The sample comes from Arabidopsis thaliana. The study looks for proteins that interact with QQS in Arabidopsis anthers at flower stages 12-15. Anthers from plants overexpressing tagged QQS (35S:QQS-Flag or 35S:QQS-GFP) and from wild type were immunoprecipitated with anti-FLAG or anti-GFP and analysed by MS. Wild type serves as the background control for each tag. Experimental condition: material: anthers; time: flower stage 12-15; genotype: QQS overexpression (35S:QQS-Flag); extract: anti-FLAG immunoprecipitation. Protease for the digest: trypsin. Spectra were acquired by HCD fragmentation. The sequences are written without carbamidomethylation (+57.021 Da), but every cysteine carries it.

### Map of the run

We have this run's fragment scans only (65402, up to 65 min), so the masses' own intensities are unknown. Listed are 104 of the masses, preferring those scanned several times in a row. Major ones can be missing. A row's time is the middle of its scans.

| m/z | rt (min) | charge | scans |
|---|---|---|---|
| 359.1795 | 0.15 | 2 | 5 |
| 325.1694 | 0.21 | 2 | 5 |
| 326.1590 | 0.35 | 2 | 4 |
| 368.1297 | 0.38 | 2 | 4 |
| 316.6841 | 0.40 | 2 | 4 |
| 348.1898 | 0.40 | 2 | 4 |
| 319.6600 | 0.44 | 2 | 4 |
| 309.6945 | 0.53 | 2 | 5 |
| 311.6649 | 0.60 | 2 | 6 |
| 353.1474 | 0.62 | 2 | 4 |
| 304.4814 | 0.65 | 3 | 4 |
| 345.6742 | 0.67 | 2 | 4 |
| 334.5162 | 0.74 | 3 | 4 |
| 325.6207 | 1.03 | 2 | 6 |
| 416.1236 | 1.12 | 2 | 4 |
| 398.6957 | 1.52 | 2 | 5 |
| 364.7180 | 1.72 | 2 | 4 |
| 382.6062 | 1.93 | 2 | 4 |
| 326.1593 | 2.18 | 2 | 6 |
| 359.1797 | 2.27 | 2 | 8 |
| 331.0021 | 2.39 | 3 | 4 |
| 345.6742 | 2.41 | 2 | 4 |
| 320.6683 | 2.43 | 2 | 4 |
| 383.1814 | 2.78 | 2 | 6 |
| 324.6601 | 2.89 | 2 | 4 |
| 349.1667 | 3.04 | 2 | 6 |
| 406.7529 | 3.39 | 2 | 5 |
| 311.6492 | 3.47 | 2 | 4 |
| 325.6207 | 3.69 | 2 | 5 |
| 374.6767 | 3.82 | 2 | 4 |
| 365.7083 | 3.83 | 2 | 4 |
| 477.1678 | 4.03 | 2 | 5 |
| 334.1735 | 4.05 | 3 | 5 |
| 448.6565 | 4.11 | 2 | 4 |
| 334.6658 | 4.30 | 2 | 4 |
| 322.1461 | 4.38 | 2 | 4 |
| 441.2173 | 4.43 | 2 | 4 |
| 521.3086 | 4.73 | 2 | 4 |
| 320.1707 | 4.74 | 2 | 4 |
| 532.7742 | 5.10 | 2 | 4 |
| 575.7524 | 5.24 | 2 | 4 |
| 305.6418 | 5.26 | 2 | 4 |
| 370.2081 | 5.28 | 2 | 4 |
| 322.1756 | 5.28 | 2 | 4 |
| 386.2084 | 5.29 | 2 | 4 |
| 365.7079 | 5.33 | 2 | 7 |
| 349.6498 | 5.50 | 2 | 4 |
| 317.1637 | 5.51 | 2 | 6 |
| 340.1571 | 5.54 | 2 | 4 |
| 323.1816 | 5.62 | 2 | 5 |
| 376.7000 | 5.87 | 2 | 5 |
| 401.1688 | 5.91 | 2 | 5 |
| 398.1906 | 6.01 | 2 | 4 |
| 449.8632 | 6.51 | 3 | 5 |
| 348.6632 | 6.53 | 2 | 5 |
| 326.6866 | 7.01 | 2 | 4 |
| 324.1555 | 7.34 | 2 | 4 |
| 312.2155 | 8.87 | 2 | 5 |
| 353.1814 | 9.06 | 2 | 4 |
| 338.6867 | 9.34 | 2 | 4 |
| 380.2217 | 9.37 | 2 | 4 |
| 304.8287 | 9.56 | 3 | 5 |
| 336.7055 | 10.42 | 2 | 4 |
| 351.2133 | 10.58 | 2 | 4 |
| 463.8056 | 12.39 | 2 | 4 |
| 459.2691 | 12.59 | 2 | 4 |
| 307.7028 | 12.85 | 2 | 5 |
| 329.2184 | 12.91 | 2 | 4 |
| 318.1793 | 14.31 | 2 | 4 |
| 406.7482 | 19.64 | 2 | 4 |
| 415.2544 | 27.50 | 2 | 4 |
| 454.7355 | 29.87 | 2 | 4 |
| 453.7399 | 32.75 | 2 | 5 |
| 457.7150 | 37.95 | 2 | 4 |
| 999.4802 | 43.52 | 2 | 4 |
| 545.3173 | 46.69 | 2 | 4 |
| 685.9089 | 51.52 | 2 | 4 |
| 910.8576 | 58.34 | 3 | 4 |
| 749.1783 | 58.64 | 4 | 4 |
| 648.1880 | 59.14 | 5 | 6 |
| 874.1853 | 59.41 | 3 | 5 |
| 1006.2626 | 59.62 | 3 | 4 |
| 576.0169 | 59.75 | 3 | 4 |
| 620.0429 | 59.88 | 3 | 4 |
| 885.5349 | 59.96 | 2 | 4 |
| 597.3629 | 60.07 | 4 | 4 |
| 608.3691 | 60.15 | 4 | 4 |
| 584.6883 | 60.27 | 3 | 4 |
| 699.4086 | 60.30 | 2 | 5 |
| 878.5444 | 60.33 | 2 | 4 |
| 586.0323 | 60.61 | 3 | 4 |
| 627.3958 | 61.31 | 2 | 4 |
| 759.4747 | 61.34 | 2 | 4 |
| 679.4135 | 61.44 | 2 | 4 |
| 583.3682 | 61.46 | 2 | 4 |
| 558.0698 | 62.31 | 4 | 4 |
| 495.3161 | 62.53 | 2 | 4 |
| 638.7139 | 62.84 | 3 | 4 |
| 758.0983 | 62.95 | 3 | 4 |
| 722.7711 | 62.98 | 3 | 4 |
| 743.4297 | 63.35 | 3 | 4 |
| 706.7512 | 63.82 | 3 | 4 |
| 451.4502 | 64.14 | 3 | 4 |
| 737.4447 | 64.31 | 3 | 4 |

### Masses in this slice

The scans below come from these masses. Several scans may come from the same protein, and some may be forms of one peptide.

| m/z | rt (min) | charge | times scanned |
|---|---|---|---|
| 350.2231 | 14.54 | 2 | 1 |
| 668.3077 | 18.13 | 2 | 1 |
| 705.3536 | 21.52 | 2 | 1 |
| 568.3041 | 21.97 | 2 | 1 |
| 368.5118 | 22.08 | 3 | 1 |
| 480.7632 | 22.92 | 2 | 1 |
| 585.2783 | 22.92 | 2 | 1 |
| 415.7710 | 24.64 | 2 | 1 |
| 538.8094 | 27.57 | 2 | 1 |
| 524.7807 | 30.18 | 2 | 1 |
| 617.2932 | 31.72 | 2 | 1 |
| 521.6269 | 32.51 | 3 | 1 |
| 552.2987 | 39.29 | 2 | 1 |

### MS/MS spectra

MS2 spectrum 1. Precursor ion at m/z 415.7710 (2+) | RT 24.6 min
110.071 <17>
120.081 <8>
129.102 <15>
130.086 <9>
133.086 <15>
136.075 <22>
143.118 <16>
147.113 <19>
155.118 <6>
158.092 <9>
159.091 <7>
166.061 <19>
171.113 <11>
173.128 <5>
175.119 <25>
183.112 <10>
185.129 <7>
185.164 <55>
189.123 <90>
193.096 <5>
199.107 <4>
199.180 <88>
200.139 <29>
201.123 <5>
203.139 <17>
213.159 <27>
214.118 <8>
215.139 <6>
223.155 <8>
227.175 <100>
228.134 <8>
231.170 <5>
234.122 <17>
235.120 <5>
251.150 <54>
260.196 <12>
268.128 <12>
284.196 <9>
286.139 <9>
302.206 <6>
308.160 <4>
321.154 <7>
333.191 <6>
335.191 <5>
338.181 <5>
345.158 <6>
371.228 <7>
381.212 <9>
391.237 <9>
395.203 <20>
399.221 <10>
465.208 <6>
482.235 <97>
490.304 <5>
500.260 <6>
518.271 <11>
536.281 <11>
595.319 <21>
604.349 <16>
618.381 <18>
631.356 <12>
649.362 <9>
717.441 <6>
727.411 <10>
Top candidate: LVGILTSK [0.35]
Source protein: CBS domain-containing protein CBSCBSPB4 (CBSCBSPB4, Q0WLC7), if the peptide is right
Fragment ions: 129.102 -> y1-H2O, 130.086 -> y1-NH3, 147.113 -> y1, 185.164 -> a2, 213.159 -> b2, 335.191 -> y3, 618.381 -> y6

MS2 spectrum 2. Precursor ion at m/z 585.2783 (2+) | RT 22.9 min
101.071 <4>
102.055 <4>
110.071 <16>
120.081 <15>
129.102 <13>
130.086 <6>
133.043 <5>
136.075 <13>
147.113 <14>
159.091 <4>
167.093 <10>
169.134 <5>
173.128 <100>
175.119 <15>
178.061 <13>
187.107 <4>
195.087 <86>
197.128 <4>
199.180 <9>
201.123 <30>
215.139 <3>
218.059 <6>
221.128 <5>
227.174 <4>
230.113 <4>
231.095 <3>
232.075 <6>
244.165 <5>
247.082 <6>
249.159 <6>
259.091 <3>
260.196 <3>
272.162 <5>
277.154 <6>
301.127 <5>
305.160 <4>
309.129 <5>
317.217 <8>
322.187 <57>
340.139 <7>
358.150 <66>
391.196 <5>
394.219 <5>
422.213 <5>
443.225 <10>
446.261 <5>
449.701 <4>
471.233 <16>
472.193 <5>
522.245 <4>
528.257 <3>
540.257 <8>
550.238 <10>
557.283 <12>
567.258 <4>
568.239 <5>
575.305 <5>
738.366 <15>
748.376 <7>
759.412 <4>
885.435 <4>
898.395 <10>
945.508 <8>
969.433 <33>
Top candidate: SIACYEEGLK [0.99]
Source protein: Protein KINESIN LIGHT CHAIN-RELATED 1 (KLCR1, O81629)
Fragment ions: 102.055 -> E immonium, 129.102 -> y1-H2O, 130.086 -> y1-NH3, 133.043 -> C(cam) immonium, 136.075 -> Y immonium, 147.113 -> y1, 173.128 -> a2, 201.123 -> b2, 244.165 -> a3, 260.196 -> y2, 272.162 -> b3, 317.217 -> y3, 446.261 -> y4, 449.701 -> y7²⁺, 575.305 -> y5, 738.366 -> y6, 898.395 -> y7, 969.433 -> y8

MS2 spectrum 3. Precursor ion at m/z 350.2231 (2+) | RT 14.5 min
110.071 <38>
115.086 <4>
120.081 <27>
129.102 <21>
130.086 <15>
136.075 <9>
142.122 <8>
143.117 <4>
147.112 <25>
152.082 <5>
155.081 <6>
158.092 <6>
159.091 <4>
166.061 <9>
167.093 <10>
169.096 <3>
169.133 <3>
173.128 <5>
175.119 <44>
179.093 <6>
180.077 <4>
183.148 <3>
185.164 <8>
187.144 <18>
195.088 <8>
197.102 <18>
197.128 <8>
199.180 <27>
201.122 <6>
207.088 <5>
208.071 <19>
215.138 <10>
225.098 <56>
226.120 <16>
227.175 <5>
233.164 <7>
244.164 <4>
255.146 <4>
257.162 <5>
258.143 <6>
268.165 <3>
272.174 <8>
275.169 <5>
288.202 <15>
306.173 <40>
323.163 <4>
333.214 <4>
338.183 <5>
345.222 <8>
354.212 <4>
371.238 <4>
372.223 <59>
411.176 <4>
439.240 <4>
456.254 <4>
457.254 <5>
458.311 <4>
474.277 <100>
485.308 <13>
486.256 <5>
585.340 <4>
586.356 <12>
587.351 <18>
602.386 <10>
Top candidate: LGPVVSK [0.50]
Fragment ions: 129.102 -> y1-H2O, 130.086 -> y1-NH3, 143.117 -> a2, 147.112 -> y1, 268.165 -> b3, 333.214 -> y3, 586.356 -> y6

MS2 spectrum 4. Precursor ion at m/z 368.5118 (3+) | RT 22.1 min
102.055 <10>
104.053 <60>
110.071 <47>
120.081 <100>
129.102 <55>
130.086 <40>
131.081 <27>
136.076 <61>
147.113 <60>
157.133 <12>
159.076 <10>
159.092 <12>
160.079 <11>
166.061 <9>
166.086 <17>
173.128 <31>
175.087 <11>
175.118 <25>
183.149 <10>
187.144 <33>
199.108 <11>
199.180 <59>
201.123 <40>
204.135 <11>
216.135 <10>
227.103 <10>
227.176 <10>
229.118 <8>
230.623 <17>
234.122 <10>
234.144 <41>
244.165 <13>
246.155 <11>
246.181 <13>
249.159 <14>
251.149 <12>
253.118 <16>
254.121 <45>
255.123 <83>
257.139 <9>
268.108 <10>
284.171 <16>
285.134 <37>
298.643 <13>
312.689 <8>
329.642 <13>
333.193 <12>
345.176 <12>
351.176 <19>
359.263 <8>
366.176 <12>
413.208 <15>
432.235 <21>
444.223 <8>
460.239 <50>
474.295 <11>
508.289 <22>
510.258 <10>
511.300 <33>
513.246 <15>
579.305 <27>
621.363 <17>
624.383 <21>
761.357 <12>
Top candidate: MFHLDPESK [0.99]
Source protein: Protein disulfide isomerase-like 1-4 (PDIL1-4, Q9FF55)
Fragment ions: 102.055 -> E immonium, 104.053 -> M immonium, 110.071 -> H immonium, 120.081 -> F immonium, 129.102 -> y1-H2O, 130.086 -> y1-NH3, 147.113 -> y1, 216.135 -> y2-H2O, 230.623 -> y4²⁺, 234.144 -> y2, 345.176 -> y3-H2O, 366.176 -> internal-HLD, 413.208 -> y7²⁺, 460.239 -> y4, 513.246 -> internal-FHLD

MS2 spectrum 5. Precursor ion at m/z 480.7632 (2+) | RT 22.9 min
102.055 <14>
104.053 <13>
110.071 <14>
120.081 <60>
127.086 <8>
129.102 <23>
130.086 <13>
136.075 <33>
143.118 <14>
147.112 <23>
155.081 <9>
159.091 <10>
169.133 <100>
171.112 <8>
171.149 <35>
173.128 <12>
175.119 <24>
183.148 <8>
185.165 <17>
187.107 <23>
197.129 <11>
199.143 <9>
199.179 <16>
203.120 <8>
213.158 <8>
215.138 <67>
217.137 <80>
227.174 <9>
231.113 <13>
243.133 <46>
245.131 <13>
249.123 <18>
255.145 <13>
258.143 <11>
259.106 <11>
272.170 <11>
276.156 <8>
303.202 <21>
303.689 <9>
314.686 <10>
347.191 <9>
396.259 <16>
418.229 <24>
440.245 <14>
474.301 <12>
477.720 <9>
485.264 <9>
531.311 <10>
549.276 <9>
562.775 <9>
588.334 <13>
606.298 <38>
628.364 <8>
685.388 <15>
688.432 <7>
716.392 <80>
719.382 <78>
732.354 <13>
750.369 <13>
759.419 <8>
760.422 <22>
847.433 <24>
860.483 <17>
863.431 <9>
Top candidate: LMGAGLDGVK [0.99]
Source protein: Proton pump-interactor 1 (PPI1, O23144)
Fragment ions: 104.053 -> M immonium, 129.102 -> y1-H2O, 130.086 -> y1-NH3, 147.112 -> y1, 217.137 -> a2, 245.131 -> b2, 303.202 -> y3, 418.229 -> y4, 531.311 -> y5, 588.334 -> y6, 716.392 -> y8, 847.433 -> y9

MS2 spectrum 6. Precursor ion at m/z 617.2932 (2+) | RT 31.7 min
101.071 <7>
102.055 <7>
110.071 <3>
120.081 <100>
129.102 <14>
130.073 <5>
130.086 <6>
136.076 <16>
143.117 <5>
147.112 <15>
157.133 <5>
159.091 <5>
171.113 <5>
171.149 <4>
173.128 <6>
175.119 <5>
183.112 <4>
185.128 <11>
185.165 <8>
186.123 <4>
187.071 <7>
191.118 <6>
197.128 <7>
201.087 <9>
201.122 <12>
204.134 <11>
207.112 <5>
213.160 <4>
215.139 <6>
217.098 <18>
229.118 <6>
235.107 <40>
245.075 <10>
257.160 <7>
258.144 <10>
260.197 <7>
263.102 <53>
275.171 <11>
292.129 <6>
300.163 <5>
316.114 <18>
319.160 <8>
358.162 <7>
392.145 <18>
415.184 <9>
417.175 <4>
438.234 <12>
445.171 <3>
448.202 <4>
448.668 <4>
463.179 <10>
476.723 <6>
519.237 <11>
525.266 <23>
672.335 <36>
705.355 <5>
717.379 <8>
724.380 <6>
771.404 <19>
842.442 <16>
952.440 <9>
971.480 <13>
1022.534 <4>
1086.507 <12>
Top candidate: FDEAVFSYQK [0.99]
Source protein: Protein KINESIN LIGHT CHAIN-RELATED 1 (KLCR1, O81629)
Fragment ions: 101.071 -> Q immonium, 102.055 -> E immonium, 120.081 -> F immonium, 129.102 -> y1-H2O, 130.086 -> y1-NH3, 136.076 -> Y immonium, 143.117 -> internal-AV-CO, 147.112 -> y1, 171.113 -> internal-AV, 201.087 -> internal-EA, 235.107 -> a2, 245.075 -> internal-DE, 257.160 -> y2-H2O, 258.144 -> y2-NH3, 263.102 -> b2, 275.171 -> y2, 292.129 -> internal-YQ, 316.114 -> internal-DEA, 392.145 -> b3, 415.184 -> internal-DEAV, 438.234 -> y3, 445.171 -> b4-H2O, 463.179 -> b4, 525.266 -> y4, 672.335 -> y5, 771.404 -> y6, 842.442 -> y7, 971.480 -> y8, 1086.507 -> y9

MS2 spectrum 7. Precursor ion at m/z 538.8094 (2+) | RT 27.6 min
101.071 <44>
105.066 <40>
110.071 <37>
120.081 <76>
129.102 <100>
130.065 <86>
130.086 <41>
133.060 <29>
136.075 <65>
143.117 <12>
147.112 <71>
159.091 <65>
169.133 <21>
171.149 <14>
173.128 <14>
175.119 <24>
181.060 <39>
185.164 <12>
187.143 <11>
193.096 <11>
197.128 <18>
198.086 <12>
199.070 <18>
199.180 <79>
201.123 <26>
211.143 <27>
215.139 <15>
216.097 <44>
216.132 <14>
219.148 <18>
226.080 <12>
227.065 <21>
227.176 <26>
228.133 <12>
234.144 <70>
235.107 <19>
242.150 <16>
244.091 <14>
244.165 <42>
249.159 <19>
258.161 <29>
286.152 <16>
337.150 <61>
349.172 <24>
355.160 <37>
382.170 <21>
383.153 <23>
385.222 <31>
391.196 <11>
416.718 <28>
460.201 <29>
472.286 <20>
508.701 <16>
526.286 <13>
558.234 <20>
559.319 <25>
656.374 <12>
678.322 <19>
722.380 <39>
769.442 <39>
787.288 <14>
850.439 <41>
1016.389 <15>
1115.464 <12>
Top candidate: LLQYSPSLR [0.90]
Source protein: Shaggy-related protein kinase zeta (ASK6, Q39010) (or a close relative)
Fragment ions: 101.071 -> Q immonium, 136.075 -> Y immonium, 175.119 -> y1, 199.180 -> a2, 227.176 -> b2, 228.133 -> y4-NH3²⁺, 416.718 -> y7-H2O²⁺, 472.286 -> y4, 559.319 -> y5, 722.380 -> y6, 850.439 -> y7

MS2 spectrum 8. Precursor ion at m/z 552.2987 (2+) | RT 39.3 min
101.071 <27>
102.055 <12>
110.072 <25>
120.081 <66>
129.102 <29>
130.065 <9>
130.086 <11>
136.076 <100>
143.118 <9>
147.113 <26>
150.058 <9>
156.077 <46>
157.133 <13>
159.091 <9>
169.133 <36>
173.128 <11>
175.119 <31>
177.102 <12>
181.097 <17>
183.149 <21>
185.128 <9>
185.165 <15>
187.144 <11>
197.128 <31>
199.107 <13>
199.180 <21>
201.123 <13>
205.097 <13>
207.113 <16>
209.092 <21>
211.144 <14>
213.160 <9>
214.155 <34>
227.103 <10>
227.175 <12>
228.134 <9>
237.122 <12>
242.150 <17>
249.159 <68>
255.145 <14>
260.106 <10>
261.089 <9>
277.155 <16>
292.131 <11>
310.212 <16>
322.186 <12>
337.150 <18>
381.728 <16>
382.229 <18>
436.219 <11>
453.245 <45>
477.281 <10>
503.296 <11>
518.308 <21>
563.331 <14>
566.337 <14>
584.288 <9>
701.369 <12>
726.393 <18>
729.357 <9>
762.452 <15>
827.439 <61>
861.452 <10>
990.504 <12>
Top candidate: LYTYQIFR [0.99]
Source protein: Shaggy-related protein kinase zeta (ASK6, Q39010) (or a close relative)
Fragment ions: 101.071 -> Q immonium, 120.081 -> F immonium, 136.076 -> Y immonium, 175.119 -> y1, 249.159 -> a2, 277.155 -> b2, 322.186 -> y2, 563.331 -> y4, 726.393 -> y5, 827.439 -> y6, 990.504 -> y7

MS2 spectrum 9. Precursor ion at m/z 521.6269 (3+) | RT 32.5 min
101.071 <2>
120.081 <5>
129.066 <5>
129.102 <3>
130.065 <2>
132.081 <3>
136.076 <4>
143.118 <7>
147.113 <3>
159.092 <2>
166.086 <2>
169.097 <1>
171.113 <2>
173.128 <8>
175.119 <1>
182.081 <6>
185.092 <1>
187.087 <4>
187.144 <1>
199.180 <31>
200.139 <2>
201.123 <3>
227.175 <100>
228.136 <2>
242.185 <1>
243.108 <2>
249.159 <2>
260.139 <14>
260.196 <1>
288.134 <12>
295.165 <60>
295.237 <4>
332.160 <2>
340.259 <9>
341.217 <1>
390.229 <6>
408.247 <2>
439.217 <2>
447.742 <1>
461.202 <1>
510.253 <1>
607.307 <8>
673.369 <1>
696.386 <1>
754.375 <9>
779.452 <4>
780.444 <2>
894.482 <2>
Top candidate: SLQNLIDPNARPPK [0.90]
Source protein: Protein KINESIN LIGHT CHAIN-RELATED 1 (KLCR1, O81629)
Fragment ions: 101.071 -> Q immonium, 129.102 -> y1-H2O, 147.113 -> y1, 171.113 -> y3²⁺, 173.128 -> a2, 201.123 -> b2, 249.159 -> y4²⁺, 341.217 -> y3, 390.229 -> y7²⁺, 447.742 -> y8²⁺, 673.369 -> y12-NH3²⁺, 779.452 -> y7, 894.482 -> y8

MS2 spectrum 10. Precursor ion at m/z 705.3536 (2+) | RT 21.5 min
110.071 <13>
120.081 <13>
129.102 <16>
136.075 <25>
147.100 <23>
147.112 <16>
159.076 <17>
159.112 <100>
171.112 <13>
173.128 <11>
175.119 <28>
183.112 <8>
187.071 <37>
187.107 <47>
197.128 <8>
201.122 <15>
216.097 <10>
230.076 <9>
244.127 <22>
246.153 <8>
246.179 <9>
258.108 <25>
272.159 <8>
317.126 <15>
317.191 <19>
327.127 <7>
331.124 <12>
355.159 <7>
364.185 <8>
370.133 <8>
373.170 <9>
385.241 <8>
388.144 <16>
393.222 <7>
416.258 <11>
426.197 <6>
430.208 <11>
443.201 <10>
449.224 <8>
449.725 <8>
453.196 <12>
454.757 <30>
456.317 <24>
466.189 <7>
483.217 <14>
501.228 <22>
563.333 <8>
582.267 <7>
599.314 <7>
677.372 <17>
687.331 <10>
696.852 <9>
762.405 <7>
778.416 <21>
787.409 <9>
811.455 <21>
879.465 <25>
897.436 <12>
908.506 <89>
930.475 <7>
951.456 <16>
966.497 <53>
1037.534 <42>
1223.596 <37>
Top candidate: SVGEASTTNFVAAR [0.99]
Source protein: Diacylglycerol kinase 7 (DGK7, F4JQ95)
Fragment ions: 120.081 -> F immonium, 159.076 -> internal-AS, 159.112 -> a2, 171.112 -> internal-VA, 175.119 -> y1, 187.071 -> internal-GE, 187.107 -> b2, 216.097 -> internal-TN, 244.127 -> b3, 246.153 -> y2, 258.108 -> internal-GEA, 317.191 -> y3, 355.159 -> b4-H2O, 373.170 -> b4, 416.258 -> y4, 426.197 -> b5-H2O, 563.333 -> y5, 677.372 -> y6, 778.416 -> y7, 879.465 -> y8, 966.497 -> y9, 1037.534 -> y10, 1223.596 -> y12

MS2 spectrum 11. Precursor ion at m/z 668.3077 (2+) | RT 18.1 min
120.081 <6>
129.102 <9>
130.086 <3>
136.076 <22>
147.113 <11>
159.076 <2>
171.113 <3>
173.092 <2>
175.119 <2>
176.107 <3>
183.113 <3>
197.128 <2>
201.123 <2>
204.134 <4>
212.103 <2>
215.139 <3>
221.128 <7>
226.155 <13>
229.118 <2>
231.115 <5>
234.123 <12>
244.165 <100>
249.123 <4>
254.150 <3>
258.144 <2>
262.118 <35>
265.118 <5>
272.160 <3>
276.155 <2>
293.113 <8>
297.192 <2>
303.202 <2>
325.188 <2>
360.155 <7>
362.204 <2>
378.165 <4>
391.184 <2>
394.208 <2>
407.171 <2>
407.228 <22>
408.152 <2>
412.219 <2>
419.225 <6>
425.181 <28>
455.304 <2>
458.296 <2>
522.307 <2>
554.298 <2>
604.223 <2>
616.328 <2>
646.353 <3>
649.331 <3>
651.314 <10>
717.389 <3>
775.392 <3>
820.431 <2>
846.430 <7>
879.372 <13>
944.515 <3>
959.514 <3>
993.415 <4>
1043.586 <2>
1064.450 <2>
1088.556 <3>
Top candidate: LGTANPDFEDEK [0.99]
Source protein: Protein KINESIN LIGHT CHAIN-RELATED 1 (KLCR1, O81629)
Fragment ions: 120.081 -> F immonium, 129.102 -> y1-H2O, 130.086 -> y1-NH3, 147.113 -> y1, 171.113 -> b2, 244.165 -> a3, 254.150 -> b3-H2O, 258.144 -> y2-H2O, 272.160 -> b3, 276.155 -> y2, 325.188 -> b4-H2O, 360.155 -> internal-PDF, 391.184 -> y3, 554.298 -> b6, 604.223 -> internal-PDFED, 651.314 -> b7-H2O, 879.372 -> y7, 993.415 -> y8, 1064.450 -> y9

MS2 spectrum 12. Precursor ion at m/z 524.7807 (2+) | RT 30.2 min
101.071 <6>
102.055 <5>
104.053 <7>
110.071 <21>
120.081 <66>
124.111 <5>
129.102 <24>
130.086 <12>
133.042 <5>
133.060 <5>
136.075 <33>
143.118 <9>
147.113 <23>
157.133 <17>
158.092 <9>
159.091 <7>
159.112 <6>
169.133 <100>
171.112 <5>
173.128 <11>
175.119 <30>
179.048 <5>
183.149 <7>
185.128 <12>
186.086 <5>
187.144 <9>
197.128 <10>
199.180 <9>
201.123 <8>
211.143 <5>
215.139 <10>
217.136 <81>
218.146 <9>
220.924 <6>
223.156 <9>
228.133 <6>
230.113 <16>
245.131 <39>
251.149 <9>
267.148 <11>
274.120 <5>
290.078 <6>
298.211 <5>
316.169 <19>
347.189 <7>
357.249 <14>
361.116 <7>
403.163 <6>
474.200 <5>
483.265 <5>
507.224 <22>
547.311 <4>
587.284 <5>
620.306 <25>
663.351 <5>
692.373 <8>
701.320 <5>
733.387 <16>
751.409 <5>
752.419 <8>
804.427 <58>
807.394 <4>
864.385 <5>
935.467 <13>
Top candidate: LMAIICEAK [0.99]
Source protein: Protein KINESIN LIGHT CHAIN-RELATED 1 (KLCR1, O81629)
Fragment ions: 102.055 -> E immonium, 104.053 -> M immonium, 129.102 -> y1-H2O, 130.086 -> y1-NH3, 133.042 -> C(cam) immonium, 147.113 -> y1, 201.123 -> y2-NH3, 217.136 -> a2, 245.131 -> b2, 298.211 -> internal-AII, 316.169 -> b3, 347.189 -> y3, 361.116 -> internal-CEA, 403.163 -> internal-ICE, 474.200 -> internal-ICEA, 507.224 -> y4, 620.306 -> y5, 733.387 -> y6, 804.427 -> y7, 935.467 -> y8

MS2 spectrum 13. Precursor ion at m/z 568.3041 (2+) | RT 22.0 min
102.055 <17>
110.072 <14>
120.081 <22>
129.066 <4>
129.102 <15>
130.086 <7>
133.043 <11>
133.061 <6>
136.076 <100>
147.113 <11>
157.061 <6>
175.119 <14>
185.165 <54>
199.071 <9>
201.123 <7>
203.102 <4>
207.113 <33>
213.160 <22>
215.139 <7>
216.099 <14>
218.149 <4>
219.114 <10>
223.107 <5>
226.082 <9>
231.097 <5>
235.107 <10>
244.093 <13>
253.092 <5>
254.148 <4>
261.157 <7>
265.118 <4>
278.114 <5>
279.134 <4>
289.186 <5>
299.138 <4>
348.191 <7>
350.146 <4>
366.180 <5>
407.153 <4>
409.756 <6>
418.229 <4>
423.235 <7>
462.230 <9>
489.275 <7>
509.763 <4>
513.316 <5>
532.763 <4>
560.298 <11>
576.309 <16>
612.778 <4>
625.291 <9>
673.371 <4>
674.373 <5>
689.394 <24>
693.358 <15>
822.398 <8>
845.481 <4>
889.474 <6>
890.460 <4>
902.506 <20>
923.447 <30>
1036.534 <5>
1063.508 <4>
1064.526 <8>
Top candidate: VLTEFQEAAK [0.99]
Source protein: Protein disulfide isomerase-like 1-4 (PDIL1-4, Q9FF55)
Fragment ions: 102.055 -> E immonium, 120.081 -> F immonium, 129.102 -> y1-H2O, 130.086 -> y1-NH3, 147.113 -> y1, 185.165 -> a2, 201.123 -> y2-NH3, 213.160 -> b2, 218.149 -> y2, 289.186 -> y3, 418.229 -> y4, 462.230 -> y8²⁺, 509.763 -> y9-H2O²⁺, 693.358 -> y6, 822.398 -> y7, 923.447 -> y8, 1036.534 -> y9

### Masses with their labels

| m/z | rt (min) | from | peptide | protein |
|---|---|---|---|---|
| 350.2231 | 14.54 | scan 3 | LGPVVSK (uncertain) | - |
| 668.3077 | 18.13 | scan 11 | LGTANPDFEDEK | KLCR1 |
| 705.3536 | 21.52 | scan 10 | SVGEASTTNFVAAR | DGK7 |
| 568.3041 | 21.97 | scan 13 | VLTEFQEAAK | PDIL1-4 |
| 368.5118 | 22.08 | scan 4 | MFHLDPESK | PDIL1-4 |
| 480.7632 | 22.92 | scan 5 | LMGAGLDGVK | PPI1 |
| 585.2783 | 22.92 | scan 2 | SIACYEEGLK | KLCR1 |
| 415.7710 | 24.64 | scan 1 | LVGILTSK (only a guess) | CBSCBSPB4, if the peptide is right |
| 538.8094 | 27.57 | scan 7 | LLQYSPSLR | ASK6 (or a close relative) |
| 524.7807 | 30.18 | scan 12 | LMAIICEAK | KLCR1 |
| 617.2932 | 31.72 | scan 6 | FDEAVFSYQK | KLCR1 |
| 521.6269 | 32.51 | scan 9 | SLQNLIDPNARPPK | KLCR1 |
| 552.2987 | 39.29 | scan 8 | LYTYQIFR | ASK6 (or a close relative) |

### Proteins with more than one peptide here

- Scans 2, 6, 9, 11 and 12: 5 peptides of Protein KINESIN LIGHT CHAIN-RELATED 1 (KLCR1, O81629). These scans cover residues 202-211, 272-280, 323-332, 550-561 and 581-594 of its 609 residues.
- Scans 4 and 13: 2 peptides of Protein disulfide isomerase-like 1-4 (PDIL1-4, Q9FF55). These scans cover residues 269-277 and 347-356 of its 597 residues.
- Scans 7 and 8: 2 peptides of Shaggy-related protein kinase zeta (ASK6, Q39010). These scans cover residues 175-182 and 336-344 of its 412 residues. Each could also come from a close relative.